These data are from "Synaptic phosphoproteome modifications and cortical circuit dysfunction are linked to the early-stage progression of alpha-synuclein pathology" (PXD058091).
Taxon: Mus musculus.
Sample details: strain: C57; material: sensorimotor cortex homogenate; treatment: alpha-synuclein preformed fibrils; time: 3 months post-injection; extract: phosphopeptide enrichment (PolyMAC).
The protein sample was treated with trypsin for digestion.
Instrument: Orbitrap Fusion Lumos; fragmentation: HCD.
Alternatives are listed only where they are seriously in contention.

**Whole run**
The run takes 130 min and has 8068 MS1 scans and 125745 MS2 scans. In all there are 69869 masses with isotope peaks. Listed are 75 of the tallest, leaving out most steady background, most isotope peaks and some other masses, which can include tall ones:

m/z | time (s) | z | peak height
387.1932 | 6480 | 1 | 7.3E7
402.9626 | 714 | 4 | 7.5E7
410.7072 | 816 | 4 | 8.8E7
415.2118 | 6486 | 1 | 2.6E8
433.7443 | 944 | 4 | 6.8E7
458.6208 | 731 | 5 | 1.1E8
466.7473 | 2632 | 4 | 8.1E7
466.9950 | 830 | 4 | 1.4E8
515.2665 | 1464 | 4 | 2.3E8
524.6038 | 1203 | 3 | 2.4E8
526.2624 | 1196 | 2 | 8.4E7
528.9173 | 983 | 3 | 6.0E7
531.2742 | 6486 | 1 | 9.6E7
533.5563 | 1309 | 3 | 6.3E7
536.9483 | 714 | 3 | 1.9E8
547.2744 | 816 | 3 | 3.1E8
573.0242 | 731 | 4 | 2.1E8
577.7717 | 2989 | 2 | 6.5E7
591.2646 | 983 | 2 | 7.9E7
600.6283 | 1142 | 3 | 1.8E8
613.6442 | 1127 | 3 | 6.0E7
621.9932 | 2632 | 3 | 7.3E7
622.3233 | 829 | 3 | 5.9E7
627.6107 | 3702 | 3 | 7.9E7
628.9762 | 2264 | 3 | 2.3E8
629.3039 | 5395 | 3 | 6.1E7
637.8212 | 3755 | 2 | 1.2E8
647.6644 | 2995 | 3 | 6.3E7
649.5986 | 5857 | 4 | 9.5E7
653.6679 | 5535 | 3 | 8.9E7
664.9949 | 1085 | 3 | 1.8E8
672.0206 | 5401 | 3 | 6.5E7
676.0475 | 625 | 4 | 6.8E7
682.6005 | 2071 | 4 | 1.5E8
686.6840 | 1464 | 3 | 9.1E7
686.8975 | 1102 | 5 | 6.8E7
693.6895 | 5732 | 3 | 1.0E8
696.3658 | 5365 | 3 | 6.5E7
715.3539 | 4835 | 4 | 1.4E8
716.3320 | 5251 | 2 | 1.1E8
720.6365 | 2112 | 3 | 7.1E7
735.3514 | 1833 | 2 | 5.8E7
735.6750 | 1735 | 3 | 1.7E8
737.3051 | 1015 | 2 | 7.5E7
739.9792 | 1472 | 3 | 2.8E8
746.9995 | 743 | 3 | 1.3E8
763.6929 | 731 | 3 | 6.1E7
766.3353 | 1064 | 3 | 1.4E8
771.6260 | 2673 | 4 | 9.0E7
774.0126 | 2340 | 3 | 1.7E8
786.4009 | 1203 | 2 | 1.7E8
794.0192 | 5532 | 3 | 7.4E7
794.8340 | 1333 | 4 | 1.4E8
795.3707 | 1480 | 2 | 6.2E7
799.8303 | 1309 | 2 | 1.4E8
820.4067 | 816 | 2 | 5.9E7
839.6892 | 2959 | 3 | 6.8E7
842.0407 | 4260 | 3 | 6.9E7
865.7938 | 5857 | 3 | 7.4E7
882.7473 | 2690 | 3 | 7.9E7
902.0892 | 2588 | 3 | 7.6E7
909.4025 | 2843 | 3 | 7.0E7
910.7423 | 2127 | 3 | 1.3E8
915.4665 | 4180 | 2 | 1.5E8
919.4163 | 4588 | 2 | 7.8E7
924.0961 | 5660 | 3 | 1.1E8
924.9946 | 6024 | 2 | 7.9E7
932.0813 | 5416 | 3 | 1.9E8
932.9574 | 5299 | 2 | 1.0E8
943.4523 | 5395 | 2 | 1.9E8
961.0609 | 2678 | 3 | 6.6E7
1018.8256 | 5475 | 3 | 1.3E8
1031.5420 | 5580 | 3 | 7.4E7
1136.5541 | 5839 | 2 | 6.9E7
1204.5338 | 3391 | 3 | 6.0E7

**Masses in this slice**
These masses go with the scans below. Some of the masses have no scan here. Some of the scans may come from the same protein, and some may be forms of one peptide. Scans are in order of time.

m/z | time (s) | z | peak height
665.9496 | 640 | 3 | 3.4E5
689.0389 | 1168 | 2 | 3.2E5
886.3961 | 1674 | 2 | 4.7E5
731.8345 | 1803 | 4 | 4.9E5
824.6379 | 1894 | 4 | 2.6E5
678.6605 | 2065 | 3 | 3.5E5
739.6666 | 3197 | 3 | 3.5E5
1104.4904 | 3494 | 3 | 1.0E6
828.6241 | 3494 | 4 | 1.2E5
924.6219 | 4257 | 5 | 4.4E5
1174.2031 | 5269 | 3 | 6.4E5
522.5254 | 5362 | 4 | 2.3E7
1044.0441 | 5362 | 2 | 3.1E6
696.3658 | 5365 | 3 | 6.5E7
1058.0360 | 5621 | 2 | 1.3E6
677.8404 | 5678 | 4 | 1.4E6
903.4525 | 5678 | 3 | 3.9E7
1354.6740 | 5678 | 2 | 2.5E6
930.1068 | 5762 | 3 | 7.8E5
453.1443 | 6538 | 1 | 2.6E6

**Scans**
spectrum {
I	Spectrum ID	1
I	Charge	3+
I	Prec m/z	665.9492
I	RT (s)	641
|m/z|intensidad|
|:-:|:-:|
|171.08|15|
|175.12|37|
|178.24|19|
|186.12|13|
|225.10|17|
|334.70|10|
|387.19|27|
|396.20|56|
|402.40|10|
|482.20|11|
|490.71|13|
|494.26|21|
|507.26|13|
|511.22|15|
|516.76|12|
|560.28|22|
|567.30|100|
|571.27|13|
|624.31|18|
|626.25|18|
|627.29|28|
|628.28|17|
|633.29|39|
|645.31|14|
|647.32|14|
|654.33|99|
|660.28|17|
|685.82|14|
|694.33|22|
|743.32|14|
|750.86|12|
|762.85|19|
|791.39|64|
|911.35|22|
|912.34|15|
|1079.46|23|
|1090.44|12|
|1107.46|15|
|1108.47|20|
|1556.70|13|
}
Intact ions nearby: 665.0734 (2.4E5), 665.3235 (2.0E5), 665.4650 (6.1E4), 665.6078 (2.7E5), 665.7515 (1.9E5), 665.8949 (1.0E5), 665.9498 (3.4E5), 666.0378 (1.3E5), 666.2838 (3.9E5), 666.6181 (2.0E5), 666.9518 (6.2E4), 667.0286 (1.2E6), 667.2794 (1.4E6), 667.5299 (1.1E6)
First choice: STANHDSES(ph)PVHSPSAHR, 75%; or STANHDS(ph)ESPVHSPSAHR, 15%
The site of the modification is ambiguous.
Ions assigned for the first candidate:
| m/z | ion |
|---|---|
| 175.12 | y1 |
| 567.30 | y5 |
| 654.33 | y6 |
| 791.39 | y7 |
| 396.20 | y7 2+ |
| 494.26 | y9 2+ |
| 743.32 | y13 2+ |
| 511.22 | b5 |
| 626.25 | b6 |
| 911.35 | b17 2+ |
| 387.19 | y7-H2O 2+ |
| 694.33 | y13-H3PO4 2+ |
| 762.85 | y14-H3PO4 2+ |
| 171.08 | b2-H2O |
| 1107.46 | b11-H3PO4 |
| 633.29 | prec-H3PO4 3+ |
| 660.28 | prec-NH3 3+ |
| 225.10 | HS internal |

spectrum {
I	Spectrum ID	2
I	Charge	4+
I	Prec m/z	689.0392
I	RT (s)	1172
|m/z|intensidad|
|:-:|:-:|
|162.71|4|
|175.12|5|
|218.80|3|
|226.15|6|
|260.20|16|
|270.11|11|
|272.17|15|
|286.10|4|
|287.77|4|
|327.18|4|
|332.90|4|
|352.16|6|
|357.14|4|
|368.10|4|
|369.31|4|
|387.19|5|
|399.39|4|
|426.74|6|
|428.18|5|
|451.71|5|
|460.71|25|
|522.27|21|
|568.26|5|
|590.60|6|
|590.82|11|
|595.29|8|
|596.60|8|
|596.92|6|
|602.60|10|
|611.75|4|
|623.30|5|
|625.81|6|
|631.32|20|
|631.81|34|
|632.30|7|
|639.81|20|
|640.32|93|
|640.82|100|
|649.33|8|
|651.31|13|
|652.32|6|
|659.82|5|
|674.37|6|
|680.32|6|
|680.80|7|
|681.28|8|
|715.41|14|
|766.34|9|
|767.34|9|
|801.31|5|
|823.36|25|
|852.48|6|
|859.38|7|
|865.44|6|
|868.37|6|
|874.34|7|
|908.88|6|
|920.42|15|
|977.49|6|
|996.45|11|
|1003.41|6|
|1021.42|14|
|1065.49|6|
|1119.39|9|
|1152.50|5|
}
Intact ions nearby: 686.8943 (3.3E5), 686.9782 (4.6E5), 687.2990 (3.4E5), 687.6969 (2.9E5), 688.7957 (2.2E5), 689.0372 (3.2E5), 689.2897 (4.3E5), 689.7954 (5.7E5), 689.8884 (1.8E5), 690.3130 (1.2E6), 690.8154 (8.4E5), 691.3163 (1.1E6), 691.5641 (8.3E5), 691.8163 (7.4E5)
First choice: VDHKDVGTEPRS(ph)DDDSPGDESYPR, 40%; or VDHKDVGTEPRSDDDS(ph)PGDESYPR, 30%; or VDHKDVGT(ph)EPRSDDDSPGDESYPR, 20%
The site of the modification is ambiguous.
Ions assigned for the first candidate:
| m/z | ion |
|---|---|
| 175.12 | y1 |
| 272.17 | y2 |
| 522.27 | y4 |
| 651.31 | y5 |
| 766.34 | y6 |
| 823.36 | y7 |
| 920.42 | y8 |
| 460.71 | y8 2+ |
| 352.16 | b3 |
| 595.29 | b5 |
| 451.71 | y8-H2O 2+ |
| 1152.50 | y21-H3PO4 2+ |
| 652.32 | b12-H3PO4 2+ |
| 767.34 | b14-H3PO4 2+ |
| 868.37 | b16-H3PO4 2+ |
| 270.11 | PGD internal |
| 357.14 | DSPG internal |
| 387.19 | VGTE internal |

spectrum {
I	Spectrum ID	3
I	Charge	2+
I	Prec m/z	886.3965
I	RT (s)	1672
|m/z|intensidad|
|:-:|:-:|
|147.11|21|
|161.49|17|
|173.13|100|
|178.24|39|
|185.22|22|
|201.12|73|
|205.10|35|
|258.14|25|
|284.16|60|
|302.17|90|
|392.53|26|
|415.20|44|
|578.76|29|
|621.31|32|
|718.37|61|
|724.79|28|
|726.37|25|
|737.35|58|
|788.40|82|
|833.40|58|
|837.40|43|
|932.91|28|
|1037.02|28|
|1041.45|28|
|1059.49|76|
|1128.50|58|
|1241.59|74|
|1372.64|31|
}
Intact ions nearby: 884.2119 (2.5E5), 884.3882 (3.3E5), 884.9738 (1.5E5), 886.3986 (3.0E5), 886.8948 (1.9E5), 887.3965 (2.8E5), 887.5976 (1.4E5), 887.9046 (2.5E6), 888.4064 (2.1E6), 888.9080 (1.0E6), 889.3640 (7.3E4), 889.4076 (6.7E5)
First choice: TVTMIS(ph)PEDEQKGEK, 99%
Ions assigned:
| m/z | ion |
|---|---|
| 147.11 | y1 |
| 718.37 | y6 |
| 833.40 | y7 |
| 1059.49 | y9 |
| 201.12 | b2 |
| 302.17 | b3 |
| 258.14 | y2-H2O |
| 1241.59 | y11-H3PO4 |
| 621.31 | y11-H3PO4 2+ |
| 1372.64 | y12-H3PO4 |
| 737.35 | y13-H3PO4 2+ |
| 284.16 | b3-H2O |
| 415.20 | b4-H2O |
| 173.13 | a2 |
| 837.40 | prec-H3PO4 2+ |

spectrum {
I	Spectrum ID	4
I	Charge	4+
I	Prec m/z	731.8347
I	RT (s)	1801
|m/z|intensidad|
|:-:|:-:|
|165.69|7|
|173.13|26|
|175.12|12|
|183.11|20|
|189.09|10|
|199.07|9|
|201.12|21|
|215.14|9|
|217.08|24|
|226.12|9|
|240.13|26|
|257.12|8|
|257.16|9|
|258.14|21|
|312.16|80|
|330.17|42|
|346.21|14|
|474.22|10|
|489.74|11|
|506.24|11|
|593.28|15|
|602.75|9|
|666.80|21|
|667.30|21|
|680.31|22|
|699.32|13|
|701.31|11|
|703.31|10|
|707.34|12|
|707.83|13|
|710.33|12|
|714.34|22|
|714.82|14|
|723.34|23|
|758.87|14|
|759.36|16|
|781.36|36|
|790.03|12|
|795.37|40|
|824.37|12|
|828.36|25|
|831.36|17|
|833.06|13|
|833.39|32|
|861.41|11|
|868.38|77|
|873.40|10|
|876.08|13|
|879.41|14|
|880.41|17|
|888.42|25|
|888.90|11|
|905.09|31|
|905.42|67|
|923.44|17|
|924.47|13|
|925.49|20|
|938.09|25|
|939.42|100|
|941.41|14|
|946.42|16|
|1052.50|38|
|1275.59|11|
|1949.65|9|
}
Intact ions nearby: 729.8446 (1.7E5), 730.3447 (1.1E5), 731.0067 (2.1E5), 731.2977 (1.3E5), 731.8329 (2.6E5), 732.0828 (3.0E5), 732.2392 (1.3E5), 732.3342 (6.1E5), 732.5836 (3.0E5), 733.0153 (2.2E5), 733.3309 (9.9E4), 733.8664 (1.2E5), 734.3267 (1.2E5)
First choice: ISEIPNRDGHAT(ph)DEEKLASTSSC(cam)AQK, 90%
Ions assigned:
| m/z | ion |
|---|---|
| 346.21 | y3 |
| 506.24 | y4 |
| 593.28 | y5 |
| 680.31 | y6 |
| 781.36 | y7 |
| 868.38 | y8 |
| 939.42 | y9 |
| 1052.50 | y10 |
| 201.12 | b2 |
| 330.17 | b3 |
| 925.49 | b8 |
| 258.14 | y2-NH3 |
| 183.11 | b2-H2O |
| 312.16 | b3-H2O |
| 759.36 | b14-H3PO4 2+ |
| 173.13 | a2 |
| 707.34 | prec-H3PO4 4+ |
| 189.09 | ST internal |
| 199.07 | SE-H2O internal |
| 217.08 | SE internal |

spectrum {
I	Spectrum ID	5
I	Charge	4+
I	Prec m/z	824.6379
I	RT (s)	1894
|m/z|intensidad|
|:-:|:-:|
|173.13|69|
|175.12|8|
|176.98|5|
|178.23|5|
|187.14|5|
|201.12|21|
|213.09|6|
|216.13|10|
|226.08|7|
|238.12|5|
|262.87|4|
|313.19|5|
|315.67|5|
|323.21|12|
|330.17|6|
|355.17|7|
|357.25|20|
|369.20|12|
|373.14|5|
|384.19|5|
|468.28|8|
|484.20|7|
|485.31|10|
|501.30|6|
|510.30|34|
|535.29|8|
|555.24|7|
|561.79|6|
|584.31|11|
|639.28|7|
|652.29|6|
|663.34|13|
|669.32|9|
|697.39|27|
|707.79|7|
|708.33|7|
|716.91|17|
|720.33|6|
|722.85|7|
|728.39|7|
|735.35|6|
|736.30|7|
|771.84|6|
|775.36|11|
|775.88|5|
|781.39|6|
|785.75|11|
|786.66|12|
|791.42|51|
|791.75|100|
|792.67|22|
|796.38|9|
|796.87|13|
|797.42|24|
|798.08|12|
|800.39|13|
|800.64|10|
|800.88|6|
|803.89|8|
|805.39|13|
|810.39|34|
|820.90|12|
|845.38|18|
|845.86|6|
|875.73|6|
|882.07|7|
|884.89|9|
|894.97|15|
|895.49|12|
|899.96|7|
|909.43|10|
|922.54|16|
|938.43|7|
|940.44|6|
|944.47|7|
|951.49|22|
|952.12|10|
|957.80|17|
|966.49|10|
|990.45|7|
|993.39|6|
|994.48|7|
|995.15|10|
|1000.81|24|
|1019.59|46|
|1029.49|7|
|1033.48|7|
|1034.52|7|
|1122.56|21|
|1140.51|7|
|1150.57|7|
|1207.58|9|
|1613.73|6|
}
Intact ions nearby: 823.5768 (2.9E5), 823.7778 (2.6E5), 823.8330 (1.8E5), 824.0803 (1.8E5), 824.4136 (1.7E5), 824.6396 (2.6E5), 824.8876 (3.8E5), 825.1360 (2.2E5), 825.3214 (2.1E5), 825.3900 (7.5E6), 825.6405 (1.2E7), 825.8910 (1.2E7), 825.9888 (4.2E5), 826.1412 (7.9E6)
First choice: RSLEPS(ph)ENVHGAGGAFPASQTPSKPASADGHR, 45%; or RS(ph)LEPSENVHGAGGAFPASQTPSKPASADGHR, 45%
The site of the modification is ambiguous.
Ions assigned for the first candidate:
| m/z | ion |
|---|---|
| 175.12 | y1 |
| 369.20 | y3 |
| 810.39 | y8 |
| 1122.56 | y11 |
| 561.79 | y11 2+ |
| 803.89 | y16 2+ |
| 735.35 | y23 3+ |
| 993.39 | b8 |
| 771.84 | b15 2+ |
| 845.38 | b16 2+ |
| 781.39 | b7-H3PO4 |
| 994.48 | b9-H3PO4 |
| 722.85 | b15-H3PO4 2+ |
| 796.38 | b16-H3PO4 2+ |
| 884.89 | b17-H2O 2+ |

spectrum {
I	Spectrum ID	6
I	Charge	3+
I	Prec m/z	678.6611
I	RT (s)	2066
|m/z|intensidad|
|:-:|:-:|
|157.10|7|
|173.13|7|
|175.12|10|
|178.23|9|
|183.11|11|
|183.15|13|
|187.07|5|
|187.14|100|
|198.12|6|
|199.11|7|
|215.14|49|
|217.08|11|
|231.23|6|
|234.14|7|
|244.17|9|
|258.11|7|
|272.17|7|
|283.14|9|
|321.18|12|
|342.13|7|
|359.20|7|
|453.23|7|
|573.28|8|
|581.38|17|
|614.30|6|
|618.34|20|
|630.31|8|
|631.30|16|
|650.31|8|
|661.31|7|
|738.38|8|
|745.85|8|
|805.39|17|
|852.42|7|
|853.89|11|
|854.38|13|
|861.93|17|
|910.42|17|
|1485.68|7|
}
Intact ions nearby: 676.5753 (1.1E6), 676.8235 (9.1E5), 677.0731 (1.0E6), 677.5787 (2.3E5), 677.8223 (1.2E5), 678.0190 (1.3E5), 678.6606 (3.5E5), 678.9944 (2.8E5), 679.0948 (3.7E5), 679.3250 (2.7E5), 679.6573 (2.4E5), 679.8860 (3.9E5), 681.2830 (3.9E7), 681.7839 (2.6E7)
First choice: TLLSETSSQSSKS(ph)PSLSSK, 50%; or TLLSETSSQSS(ph)KSPSLSSK, 10%; or TLLSETSSQS(ph)SKSPSLSSK, 10%; or TLLSETSS(ph)QSSKSPSLSSK, 5%
The site of the modification is ambiguous.
Ions assigned for the first candidate:
| m/z | ion |
|---|---|
| 234.14 | y2 |
| 321.18 | y3 |
| 618.34 | y6 |
| 745.85 | y14 2+ |
| 853.89 | y16 2+ |
| 910.42 | y17 2+ |
| 215.14 | b2 |
| 187.14 | a2 |
| 217.08 | SE internal |

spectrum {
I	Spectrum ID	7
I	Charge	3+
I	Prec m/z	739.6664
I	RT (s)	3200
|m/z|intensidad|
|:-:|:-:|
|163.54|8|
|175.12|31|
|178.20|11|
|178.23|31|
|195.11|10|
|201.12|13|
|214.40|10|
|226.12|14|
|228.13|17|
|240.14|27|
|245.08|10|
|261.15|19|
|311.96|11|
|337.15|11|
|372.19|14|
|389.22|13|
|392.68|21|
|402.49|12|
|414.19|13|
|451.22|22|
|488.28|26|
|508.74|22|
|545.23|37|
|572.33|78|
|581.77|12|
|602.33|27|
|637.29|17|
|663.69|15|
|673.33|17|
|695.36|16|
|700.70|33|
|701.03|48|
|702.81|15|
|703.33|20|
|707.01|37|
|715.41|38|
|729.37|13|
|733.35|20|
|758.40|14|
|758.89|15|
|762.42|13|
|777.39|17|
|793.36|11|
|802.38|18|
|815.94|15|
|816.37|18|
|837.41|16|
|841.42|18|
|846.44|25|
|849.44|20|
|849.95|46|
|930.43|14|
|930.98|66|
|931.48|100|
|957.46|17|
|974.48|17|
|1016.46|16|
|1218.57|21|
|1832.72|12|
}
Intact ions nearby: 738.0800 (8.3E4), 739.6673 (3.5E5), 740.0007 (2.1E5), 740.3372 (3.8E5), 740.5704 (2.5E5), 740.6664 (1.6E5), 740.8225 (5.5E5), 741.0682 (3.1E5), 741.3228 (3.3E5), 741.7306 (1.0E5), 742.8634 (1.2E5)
First choice: GRMS(ph)MKEVDEQMLNVQNK, 99%
Ions assigned:
| m/z | ion |
|---|---|
| 261.15 | y2 |
| 389.22 | y3 |
| 195.11 | y3 2+ |
| 488.28 | y4 |
| 602.33 | y5 |
| 715.41 | y6 |
| 846.44 | y7 |
| 1218.57 | y10 |
| 372.19 | y3-NH3 |
| 414.19 | b4-H3PO4 |
| 545.23 | b5-H3PO4 |
| 673.33 | b6-H3PO4 |
| 802.38 | b7-H3PO4 |
| 451.22 | b8-H3PO4 2+ |
| 1016.46 | b9-H3PO4 |
| 508.74 | b9-H3PO4 2+ |
| 637.29 | b11-H3PO4 2+ |
| 702.81 | b12-H3PO4 2+ |
| 816.37 | b14-H3PO4 2+ |
| 707.01 | prec-H3PO4 3+ |

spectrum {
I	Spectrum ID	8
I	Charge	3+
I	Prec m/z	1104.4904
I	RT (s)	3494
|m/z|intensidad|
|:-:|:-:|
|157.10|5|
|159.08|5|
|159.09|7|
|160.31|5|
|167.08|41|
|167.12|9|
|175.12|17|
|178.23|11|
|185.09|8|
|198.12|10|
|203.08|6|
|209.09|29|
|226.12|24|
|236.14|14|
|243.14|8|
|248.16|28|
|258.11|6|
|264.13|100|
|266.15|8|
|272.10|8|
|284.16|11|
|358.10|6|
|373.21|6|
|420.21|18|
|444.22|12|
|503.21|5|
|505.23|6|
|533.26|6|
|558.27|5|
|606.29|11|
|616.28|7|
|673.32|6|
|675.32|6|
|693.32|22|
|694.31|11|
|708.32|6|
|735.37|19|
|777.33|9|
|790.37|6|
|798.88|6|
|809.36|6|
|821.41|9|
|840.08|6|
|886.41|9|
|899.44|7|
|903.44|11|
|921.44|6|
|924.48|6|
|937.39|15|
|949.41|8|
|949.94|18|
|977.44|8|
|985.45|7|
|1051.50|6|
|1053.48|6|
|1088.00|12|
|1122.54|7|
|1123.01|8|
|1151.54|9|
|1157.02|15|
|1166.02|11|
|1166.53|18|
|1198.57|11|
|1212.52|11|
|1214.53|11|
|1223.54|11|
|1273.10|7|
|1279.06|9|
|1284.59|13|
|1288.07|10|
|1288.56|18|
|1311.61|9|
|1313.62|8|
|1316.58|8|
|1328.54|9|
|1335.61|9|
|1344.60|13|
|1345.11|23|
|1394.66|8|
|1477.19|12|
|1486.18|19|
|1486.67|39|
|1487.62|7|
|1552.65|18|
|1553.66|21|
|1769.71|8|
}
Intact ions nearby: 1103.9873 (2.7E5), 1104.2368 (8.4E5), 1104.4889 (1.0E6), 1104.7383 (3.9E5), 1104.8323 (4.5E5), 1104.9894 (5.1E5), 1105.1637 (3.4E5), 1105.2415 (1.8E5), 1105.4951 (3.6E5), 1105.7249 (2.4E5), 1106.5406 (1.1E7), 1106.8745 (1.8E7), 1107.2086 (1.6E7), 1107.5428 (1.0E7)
First choice: NKPSVLEDSS(ph)FEGAEGDRPEVTESINPGDR, 50%; or NKPSVLEDS(ph)SFEGAEGDRPEVTESINPGDR, 35%
The site of the modification is ambiguous.
Ions assigned for the first candidate:
| m/z | ion |
|---|---|
| 175.12 | y1 |
| 444.22 | y4 |
| 558.27 | y5 |
| 1313.62 | y12 |
| 735.37 | y13 2+ |
| 821.41 | y15 2+ |
| 921.44 | y17 2+ |
| 949.94 | y18 2+ |
| 1088.00 | y20 2+ |
| 243.14 | b2 |
| 1198.57 | y11-H2O |
| 1166.02 | y22-H3PO4 2+ |
| 1223.54 | y23-H3PO4 2+ |
| 1288.07 | y24-H3PO4 2+ |
| 1328.54 | y24-NH3 2+ |
| 1344.60 | y25-H3PO4 2+ |
| 1486.18 | y28-H3PO4 2+ |
| 226.12 | b2-NH3 |
| 258.11 | EGA internal |
| 266.15 | PSV-H2O internal |
| 284.16 | PSV internal |
| 1166.53 | y22-H3PO4 2+ iso1 |
| 1288.56 | y24-H3PO4 2+ iso1 |
| 1345.11 | y25-H3PO4 2+ iso1 |
| 1486.67 | y28-H3PO4 2+ iso1 |

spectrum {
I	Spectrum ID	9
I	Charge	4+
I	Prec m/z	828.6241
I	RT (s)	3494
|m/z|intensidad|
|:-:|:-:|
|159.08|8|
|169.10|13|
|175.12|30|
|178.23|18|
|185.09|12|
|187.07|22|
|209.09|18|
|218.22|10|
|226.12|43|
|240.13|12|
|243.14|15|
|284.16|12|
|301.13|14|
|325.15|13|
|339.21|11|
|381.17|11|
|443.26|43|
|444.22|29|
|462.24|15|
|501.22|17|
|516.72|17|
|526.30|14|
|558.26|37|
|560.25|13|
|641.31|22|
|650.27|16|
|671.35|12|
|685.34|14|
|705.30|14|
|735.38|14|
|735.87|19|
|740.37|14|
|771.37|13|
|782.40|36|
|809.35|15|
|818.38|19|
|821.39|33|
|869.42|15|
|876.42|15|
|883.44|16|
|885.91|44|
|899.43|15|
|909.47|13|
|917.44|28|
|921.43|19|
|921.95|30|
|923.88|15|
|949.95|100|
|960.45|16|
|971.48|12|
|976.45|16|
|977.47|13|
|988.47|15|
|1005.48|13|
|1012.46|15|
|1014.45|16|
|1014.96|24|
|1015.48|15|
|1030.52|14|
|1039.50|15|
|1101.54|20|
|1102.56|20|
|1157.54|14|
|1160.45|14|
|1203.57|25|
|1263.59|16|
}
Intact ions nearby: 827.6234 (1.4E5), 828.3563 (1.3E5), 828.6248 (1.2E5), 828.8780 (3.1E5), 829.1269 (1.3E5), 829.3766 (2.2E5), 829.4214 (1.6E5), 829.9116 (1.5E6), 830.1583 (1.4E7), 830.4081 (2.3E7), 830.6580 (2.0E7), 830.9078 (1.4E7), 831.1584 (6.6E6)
First choice: NKPSVLEDS(ph)SFEGAEGDRPEVTESINPGDR, 55%; or NKPSVLEDSS(ph)FEGAEGDRPEVTESINPGDR, 35%
The site of the modification is ambiguous.
Ions assigned for the first candidate:
| m/z | ion |
|---|---|
| 175.12 | y1 |
| 444.22 | y4 |
| 558.26 | y5 |
| 671.35 | y6 |
| 988.47 | y9 |
| 735.38 | y13 2+ |
| 821.39 | y15 2+ |
| 885.91 | y16 2+ |
| 921.43 | y17 2+ |
| 949.95 | y18 2+ |
| 1014.45 | y19 2+ |
| 243.14 | b2 |
| 526.30 | b5 |
| 883.44 | b8 |
| 740.37 | y7-H2O |
| 869.42 | y8-H2O |
| 1005.48 | y19-H2O 2+ |
| 226.12 | b2-NH3 |
| 516.72 | b9-H2O 2+ |
| 1039.50 | b10-H3PO4 |
| 284.16 | PSV internal |

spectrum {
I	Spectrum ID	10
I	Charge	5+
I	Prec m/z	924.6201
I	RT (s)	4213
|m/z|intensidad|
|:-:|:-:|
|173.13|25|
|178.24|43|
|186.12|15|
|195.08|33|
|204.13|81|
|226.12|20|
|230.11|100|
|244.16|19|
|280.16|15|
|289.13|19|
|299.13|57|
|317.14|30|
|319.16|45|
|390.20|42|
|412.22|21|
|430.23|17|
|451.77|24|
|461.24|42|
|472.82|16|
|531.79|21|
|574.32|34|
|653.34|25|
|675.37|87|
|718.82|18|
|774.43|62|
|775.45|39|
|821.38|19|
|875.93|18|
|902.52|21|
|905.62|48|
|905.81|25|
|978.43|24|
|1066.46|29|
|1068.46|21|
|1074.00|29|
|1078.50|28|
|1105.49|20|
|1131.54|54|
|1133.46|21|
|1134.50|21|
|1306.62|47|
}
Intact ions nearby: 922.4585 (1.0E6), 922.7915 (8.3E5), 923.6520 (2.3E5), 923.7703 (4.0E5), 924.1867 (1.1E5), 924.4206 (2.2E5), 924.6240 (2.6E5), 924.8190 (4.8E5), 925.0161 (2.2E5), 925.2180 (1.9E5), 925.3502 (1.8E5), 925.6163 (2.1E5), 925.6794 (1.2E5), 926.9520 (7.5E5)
First choice: unassigned

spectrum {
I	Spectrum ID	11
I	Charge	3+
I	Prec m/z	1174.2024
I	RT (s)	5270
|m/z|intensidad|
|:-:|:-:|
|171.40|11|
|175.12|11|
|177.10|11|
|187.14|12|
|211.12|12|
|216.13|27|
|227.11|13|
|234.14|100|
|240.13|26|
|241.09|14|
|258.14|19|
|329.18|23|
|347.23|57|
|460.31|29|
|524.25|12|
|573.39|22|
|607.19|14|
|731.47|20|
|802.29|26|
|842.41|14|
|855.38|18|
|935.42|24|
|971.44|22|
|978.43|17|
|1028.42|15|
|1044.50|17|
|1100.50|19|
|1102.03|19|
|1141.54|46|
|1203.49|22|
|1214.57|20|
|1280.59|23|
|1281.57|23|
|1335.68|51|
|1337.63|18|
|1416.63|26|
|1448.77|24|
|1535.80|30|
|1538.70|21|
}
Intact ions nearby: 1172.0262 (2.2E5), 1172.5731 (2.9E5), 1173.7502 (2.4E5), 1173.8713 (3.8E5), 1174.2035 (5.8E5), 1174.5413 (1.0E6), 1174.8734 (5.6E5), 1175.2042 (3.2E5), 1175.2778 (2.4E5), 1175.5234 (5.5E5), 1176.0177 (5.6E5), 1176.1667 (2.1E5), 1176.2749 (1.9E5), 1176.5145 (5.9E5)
First choice: KEAES(ph)C(cam)DC(cam)LQGFQLTHSLGGGTGSGMGTLLISK isolated at M+1, 75%; or KEAES(ph)C(cam)DC(cam)LQGFQ(deam)LTHSLGGGTGSGMGTLLISK, 5%
Deamidation and a 13C precursor both add about 1 Da.
Ions assigned for the first candidate:
| m/z | ion |
|---|---|
| 234.14 | y2 |
| 347.23 | y3 |
| 460.31 | y4 |
| 573.39 | y5 |
| 731.47 | y7 |
| 1335.68 | y15 |
| 1448.77 | y16 |
| 1535.80 | y17 |
| 258.14 | b2 |
| 329.18 | b3 |
| 216.13 | y2-H2O |
| 240.13 | b2-H2O |
| 802.29 | b7-H3PO4 |
| 1203.49 | b10-H3PO4 |

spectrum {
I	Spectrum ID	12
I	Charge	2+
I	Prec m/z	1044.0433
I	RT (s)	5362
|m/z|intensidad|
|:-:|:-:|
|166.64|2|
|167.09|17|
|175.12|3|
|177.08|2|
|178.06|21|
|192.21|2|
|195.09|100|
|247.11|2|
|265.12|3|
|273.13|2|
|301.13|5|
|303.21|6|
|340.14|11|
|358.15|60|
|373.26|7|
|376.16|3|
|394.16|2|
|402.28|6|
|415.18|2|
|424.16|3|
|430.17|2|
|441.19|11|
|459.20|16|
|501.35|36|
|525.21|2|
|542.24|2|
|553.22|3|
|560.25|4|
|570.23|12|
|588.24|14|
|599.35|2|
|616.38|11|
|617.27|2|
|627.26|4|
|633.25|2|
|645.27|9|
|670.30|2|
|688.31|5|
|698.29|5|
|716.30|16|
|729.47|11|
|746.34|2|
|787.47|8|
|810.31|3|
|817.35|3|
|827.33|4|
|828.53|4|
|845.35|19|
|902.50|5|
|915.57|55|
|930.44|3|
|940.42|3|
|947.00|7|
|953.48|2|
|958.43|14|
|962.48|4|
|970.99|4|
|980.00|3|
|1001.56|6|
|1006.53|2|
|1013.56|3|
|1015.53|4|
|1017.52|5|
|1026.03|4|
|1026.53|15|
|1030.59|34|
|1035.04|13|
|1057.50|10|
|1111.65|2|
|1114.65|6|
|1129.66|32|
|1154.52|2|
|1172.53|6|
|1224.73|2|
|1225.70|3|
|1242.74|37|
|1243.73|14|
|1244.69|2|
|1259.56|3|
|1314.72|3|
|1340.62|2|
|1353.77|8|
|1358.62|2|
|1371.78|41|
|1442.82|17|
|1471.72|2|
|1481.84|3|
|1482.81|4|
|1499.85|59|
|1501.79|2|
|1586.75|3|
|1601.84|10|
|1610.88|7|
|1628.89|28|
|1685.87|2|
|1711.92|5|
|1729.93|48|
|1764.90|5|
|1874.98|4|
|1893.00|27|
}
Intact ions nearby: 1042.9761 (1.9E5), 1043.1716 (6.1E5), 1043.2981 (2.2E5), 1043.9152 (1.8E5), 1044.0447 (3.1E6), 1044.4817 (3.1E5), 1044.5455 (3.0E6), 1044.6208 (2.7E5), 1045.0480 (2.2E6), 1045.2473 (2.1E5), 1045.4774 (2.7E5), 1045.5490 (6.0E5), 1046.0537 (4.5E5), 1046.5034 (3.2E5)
First choice: GHYTEGAELVDSVLDVVRK, 99%
Ions assigned:
| m/z | ion |
|---|---|
| 303.21 | y2 |
| 402.28 | y3 |
| 501.35 | y4 |
| 616.38 | y5 |
| 729.47 | y6 |
| 828.53 | y7 |
| 915.57 | y8 |
| 1030.59 | y9 |
| 1129.66 | y10 |
| 1242.74 | y11 |
| 1371.78 | y12 |
| 1442.82 | y13 |
| 1499.85 | y14 |
| 1628.89 | y15 |
| 1729.93 | y16 |
| 1893.00 | y17 |
| 947.00 | y17 2+ |
| 1015.53 | y18 2+ |
| 195.09 | b2 |
| 358.15 | b3 |
| 459.20 | b4 |
| 588.24 | b5 |
| 645.27 | b6 |
| 716.30 | b7 |
| 845.35 | b8 |
| 958.43 | b9 |
| 1057.50 | b10 |
| 1172.53 | b11 |
| 1259.56 | b12 |
| 1358.62 | b13 |
| 1471.72 | b14 |
| 1586.75 | b15 |
| 970.99 | b18 2+ |
| 599.35 | y5-NH3 |
| 1013.56 | y9-NH3 |
| 1111.65 | y10-H2O |
| 1224.73 | y11-H2O |
| 1353.77 | y12-H2O |
| 1481.84 | y14-H2O |
| 1482.81 | y14-NH3 |
| 1610.88 | y15-H2O |
| 1711.92 | y16-H2O |
| 1874.98 | y17-H2O |
| 1006.53 | y18-H2O 2+ |
| 177.08 | b2-H2O |
| 340.14 | b3-H2O |
| 441.19 | b4-H2O |
| 570.23 | b5-H2O |
| 627.26 | b6-H2O |
| 698.29 | b7-H2O |
| 827.33 | b8-H2O |
| 940.42 | b9-H2O |
| 1154.52 | b11-H2O |
| 1340.62 | b13-H2O |
| 962.48 | b18-NH3 2+ |
| 167.09 | a2 |
| 560.25 | a5 |
| 617.27 | a6 |
| 688.31 | a7 |
| 817.35 | a8 |
| 930.44 | a9 |
| 1035.04 | prec-H2O 2+ |
| 247.11 | YT-H2O internal |
| 265.12 | YT internal |
| 273.13 | HY-CO internal |
| 301.13 | HY internal |
| 394.16 | YTE internal |

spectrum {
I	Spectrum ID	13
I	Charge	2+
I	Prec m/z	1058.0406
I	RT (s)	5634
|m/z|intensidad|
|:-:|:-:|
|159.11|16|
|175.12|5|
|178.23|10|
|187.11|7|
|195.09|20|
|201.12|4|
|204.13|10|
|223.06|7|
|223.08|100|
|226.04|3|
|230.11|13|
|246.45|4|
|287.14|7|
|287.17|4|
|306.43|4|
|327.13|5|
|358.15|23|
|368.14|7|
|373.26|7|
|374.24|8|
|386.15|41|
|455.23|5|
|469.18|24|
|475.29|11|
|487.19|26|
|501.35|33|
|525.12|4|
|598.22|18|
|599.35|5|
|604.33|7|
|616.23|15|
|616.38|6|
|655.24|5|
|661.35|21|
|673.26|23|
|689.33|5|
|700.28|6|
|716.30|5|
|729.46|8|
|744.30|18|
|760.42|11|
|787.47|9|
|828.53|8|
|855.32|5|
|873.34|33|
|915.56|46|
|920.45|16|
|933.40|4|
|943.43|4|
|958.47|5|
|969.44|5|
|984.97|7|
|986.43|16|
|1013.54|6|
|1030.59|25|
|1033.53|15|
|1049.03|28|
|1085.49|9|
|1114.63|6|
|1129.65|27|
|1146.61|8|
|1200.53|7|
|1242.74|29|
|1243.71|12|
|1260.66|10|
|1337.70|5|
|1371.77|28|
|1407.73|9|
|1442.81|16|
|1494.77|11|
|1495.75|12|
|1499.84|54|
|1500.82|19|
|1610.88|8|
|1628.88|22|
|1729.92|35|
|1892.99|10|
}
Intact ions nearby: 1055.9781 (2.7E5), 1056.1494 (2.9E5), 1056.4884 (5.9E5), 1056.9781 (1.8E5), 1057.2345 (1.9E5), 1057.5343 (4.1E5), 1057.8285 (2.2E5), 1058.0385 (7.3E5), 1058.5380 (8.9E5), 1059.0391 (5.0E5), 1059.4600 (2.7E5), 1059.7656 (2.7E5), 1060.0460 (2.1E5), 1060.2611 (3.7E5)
Relative to scan 12, the neutral mass is about 27.99 Da heavier. Shared peaks include that scan's y10, y11, y12, y13, y14, y15, y16 and y17. Moved by the same mass: that scan's b2 to 223.08, b3 to 386.15, b4 to 487.19, b5 to 616.23, b6 to 673.26.
First choice: (fo)-GHYTEGAELVDSVLDVVRK, 90%
Ions assigned:
| m/z | ion |
|---|---|
| 501.35 | y4 |
| 616.38 | y5 |
| 729.46 | y6 |
| 828.53 | y7 |
| 915.56 | y8 |
| 1030.59 | y9 |
| 1129.65 | y10 |
| 1242.74 | y11 |
| 1371.77 | y12 |
| 1442.81 | y13 |
| 1499.84 | y14 |
| 1628.88 | y15 |
| 1729.92 | y16 |
| 1892.99 | y17 |
| 223.08 | b2 |
| 386.15 | b3 |
| 487.19 | b4 |
| 616.23 | b5 |
| 673.26 | b6 |
| 744.30 | b7 |
| 873.34 | b8 |
| 986.43 | b9 |
| 1085.49 | b10 |
| 1200.53 | b11 |
| 984.97 | b18 2+ |
| 599.35 | y5-NH3 |
| 1610.88 | y15-H2O |
| 368.14 | b3-H2O |
| 469.18 | b4-H2O |
| 598.22 | b5-H2O |
| 655.24 | b6-H2O |
| 855.32 | b8-H2O |
| 195.09 | a2 |
| 358.15 | a3 |
| 1049.03 | prec-H2O 2+ |
| 159.11 | SV-CO internal |
| 187.11 | SV internal |

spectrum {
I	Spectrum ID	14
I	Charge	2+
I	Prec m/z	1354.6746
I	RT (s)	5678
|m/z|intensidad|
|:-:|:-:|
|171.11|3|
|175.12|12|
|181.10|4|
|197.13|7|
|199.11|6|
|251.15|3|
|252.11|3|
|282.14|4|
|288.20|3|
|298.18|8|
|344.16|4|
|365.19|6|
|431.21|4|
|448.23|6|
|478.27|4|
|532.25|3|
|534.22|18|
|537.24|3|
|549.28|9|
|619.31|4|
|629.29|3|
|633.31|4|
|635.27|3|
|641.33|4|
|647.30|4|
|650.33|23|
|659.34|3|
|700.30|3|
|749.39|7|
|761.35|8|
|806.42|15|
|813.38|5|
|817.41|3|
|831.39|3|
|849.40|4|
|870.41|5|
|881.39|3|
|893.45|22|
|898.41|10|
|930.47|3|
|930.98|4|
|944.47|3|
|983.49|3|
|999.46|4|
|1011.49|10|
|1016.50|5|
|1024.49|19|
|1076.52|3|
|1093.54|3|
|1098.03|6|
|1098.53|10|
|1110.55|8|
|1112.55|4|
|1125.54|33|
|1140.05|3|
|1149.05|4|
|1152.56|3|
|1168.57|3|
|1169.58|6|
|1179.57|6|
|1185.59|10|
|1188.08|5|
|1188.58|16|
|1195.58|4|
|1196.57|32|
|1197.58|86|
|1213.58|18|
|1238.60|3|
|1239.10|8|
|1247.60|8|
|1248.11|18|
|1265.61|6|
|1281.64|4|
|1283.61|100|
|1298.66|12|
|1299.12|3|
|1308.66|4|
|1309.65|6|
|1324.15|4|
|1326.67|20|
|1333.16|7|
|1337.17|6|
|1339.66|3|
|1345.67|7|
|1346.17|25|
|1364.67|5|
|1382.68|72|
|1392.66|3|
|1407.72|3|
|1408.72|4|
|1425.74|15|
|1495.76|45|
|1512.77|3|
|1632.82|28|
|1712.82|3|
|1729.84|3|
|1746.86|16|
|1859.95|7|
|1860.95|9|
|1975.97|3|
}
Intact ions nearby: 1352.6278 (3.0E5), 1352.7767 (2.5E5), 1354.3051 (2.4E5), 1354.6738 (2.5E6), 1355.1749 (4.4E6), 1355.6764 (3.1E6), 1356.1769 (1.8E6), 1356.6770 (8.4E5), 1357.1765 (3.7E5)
First choice: LTTPTYGDLNHLVSATMSGVTTC(cam)LR, 99%
Ions assigned:
| m/z | ion |
|---|---|
| 175.12 | y1 |
| 288.20 | y2 |
| 448.23 | y3 |
| 549.28 | y4 |
| 650.33 | y5 |
| 749.39 | y6 |
| 806.42 | y7 |
| 893.45 | y8 |
| 1024.49 | y9 |
| 1125.54 | y10 |
| 1196.57 | y11 |
| 1283.61 | y12 |
| 1382.68 | y13 |
| 1495.76 | y14 |
| 1632.82 | y15 |
| 1746.86 | y16 |
| 1859.95 | y17 |
| 930.47 | y17 2+ |
| 1016.50 | y19 2+ |
| 1098.03 | y20 2+ |
| 1247.60 | y23 2+ |
| 849.40 | b8 |
| 1076.52 | b10 |
| 1213.58 | b11 |
| 1326.67 | b12 |
| 1425.74 | b13 |
| 1512.77 | b14 |
| 431.21 | y3-NH3 |
| 532.25 | y4-NH3 |
| 633.31 | y5-NH3 |
| 1265.61 | y12-H2O |
| 1364.67 | y13-H2O |
| 1729.84 | y16-NH3 |
| 1140.05 | y21-NH3 2+ |
| 1188.08 | y22-H2O 2+ |
| 1188.58 | y22-NH3 2+ |
| 1238.60 | y23-H2O 2+ |
| 1239.10 | y23-NH3 2+ |
| 197.13 | b2-H2O |
| 298.18 | b3-H2O |
| 659.34 | b6-H2O |
| 831.39 | b8-H2O |
| 944.47 | b9-H2O |
| 1195.58 | b11-H2O |
| 1308.66 | b12-H2O |
| 1309.65 | b12-NH3 |
| 1407.72 | b13-H2O |
| 1408.72 | b13-NH3 |
| 1185.59 | a11 |
| 1345.67 | prec-H2O 2+ |
| 1346.17 | prec-NH3 2+ |
| 171.11 | TP-CO internal |
| 181.10 | TP-H2O internal |
| 199.11 | TP internal |
| 251.15 | HL internal |
| 252.11 | NH internal |
| 365.19 | LNH internal |
| 534.22 | PTYGD internal |
| 647.30 | PTYGDL internal |
| 930.98 | y17 2+ iso1 |
| 1098.53 | y20 2+ iso1 |
| 1248.11 | y23 2+ iso1 |
| 1860.95 | y17 iso1 |

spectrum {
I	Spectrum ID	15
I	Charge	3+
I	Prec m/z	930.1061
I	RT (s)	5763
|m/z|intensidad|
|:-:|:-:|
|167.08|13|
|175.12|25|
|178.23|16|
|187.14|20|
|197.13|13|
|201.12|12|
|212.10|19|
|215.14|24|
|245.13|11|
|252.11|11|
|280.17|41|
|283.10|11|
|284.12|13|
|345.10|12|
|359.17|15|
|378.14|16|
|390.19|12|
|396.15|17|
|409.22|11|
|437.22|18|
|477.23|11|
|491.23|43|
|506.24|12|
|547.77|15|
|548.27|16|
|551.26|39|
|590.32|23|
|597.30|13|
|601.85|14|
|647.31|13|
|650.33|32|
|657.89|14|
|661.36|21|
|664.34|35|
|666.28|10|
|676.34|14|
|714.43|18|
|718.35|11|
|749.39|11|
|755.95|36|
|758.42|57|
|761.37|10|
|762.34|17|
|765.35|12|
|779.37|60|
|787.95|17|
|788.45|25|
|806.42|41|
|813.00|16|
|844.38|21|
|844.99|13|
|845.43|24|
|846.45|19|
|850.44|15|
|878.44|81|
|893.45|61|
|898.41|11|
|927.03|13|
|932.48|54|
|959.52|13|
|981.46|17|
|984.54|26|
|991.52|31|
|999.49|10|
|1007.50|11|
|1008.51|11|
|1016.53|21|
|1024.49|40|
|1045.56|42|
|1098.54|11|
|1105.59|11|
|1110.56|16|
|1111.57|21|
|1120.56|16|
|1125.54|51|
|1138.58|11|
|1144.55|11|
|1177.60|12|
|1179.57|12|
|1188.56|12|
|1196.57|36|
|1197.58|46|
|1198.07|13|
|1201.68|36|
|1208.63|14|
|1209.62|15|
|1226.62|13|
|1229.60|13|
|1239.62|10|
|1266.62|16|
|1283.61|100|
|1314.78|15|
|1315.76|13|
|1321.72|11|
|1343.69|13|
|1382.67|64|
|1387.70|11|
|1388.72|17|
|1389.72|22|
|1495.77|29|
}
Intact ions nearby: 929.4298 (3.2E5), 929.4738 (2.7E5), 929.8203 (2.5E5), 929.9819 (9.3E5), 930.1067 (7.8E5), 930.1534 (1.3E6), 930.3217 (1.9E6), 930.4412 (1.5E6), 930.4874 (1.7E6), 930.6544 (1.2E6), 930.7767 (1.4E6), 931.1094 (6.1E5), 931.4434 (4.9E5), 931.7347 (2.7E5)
Compared with scan 14, this peptide measures about 79.96 Da heavier. Recurring here: that scan's y7, y8, y9, y10, y11, y12, y13 and y14.
First choice: LTT(ph)PTYGDLNHLVSATMSGVTTC(cam)LR, 75%; or LTTPTY(ph)GDLNHLVSATMSGVTTC(cam)LR, 10%; or LTTPT(ph)YGDLNHLVSATMSGVTTC(cam)LR, 10%
The site of the modification is ambiguous.
Ions assigned for the first candidate:
| m/z | ion |
|---|---|
| 175.12 | y1 |
| 650.33 | y5 |
| 749.39 | y6 |
| 806.42 | y7 |
| 893.45 | y8 |
| 1024.49 | y9 |
| 1125.54 | y10 |
| 1196.57 | y11 |
| 1283.61 | y12 |
| 1382.67 | y13 |
| 1495.77 | y14 |
| 215.14 | b2 |
| 396.15 | b3 |
| 1007.50 | y19-H2O 2+ |
| 1188.56 | y22-NH3 2+ |
| 197.13 | b2-H2O |
| 378.14 | b3-H2O |
| 187.14 | a2 |
| 1197.58 | y11 iso1 |

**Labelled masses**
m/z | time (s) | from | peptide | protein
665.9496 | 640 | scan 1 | STANHDSES(ph)PVHSPSAHR (site uncertain) | Lyst
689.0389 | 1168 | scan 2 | VDHKDVGTEPRS(ph)DDDSPGDESYPR (site uncertain) | Lyst
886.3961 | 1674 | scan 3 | TVTMIS(ph)PEDEQKGEK | Kiaa0513
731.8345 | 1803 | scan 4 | ISEIPNRDGHAT(ph)DEEKLASTSSC(cam)AQK | Tacc1
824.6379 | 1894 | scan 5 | RSLEPS(ph)ENVHGAGGAFPASQTPSKPASADGHR (site uncertain) | Src
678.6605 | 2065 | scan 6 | TLLSETSSQSSKS(ph)PSLSSK (uncertain) | Usp24, if the peptide is right
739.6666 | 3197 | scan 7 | GRMS(ph)MKEVDEQMLNVQNK | Tubb4b (or a close relative)
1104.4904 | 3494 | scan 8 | NKPSVLEDSS(ph)FEGAEGDRPEVTESINPGDR (site uncertain) | Lyst
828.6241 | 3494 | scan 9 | NKPSVLEDS(ph)SFEGAEGDRPEVTESINPGDR (site uncertain) | Lyst
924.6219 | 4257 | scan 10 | unknown | -
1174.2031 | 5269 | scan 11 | KEAES(ph)C(cam)DC(cam)LQGFQLTHSLGGGTGSGMGTLLISK isolated at M+1 (uncertain) | Tubb4b (or a close relative), if the peptide is right
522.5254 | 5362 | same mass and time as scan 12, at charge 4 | GHYTEGAELVDSVLDVVRK | Tubb4b (or a close relative)
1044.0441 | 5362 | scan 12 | GHYTEGAELVDSVLDVVRK | Tubb4b (or a close relative)
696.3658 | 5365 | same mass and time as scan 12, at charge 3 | GHYTEGAELVDSVLDVVRK | Tubb4b (or a close relative)
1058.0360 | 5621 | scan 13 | (fo)-GHYTEGAELVDSVLDVVRK | Tubb4b (or a close relative)
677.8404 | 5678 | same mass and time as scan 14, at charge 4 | LTTPTYGDLNHLVSATMSGVTTC(cam)LR | Tubb4b (or a close relative)
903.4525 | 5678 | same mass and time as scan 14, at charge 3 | LTTPTYGDLNHLVSATMSGVTTC(cam)LR | Tubb4b (or a close relative)
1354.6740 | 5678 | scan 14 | LTTPTYGDLNHLVSATMSGVTTC(cam)LR | Tubb4b (or a close relative)
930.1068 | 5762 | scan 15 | LTT(ph)PTYGDLNHLVSATMSGVTTC(cam)LR (site uncertain) | Tubb4b (or a close relative)
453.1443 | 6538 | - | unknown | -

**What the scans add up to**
- Scans 1, 2, 8 and 9: 3 peptides of Lysosomal-trafficking regulator (Lyst, P97412). These scans cover residues 1495-1524, 2192-2215 and 2552-2569 of its 3788 residues.
- Scans 7, 12, 13, 14 and 15: 3 peptides of Tubulin beta-4B chain (Tubb4b, P68372). These scans cover residues 104-122, 217-241 and 319-336 of its 445 residues. Each could also come from a close relative. Scan 11 may belong here too.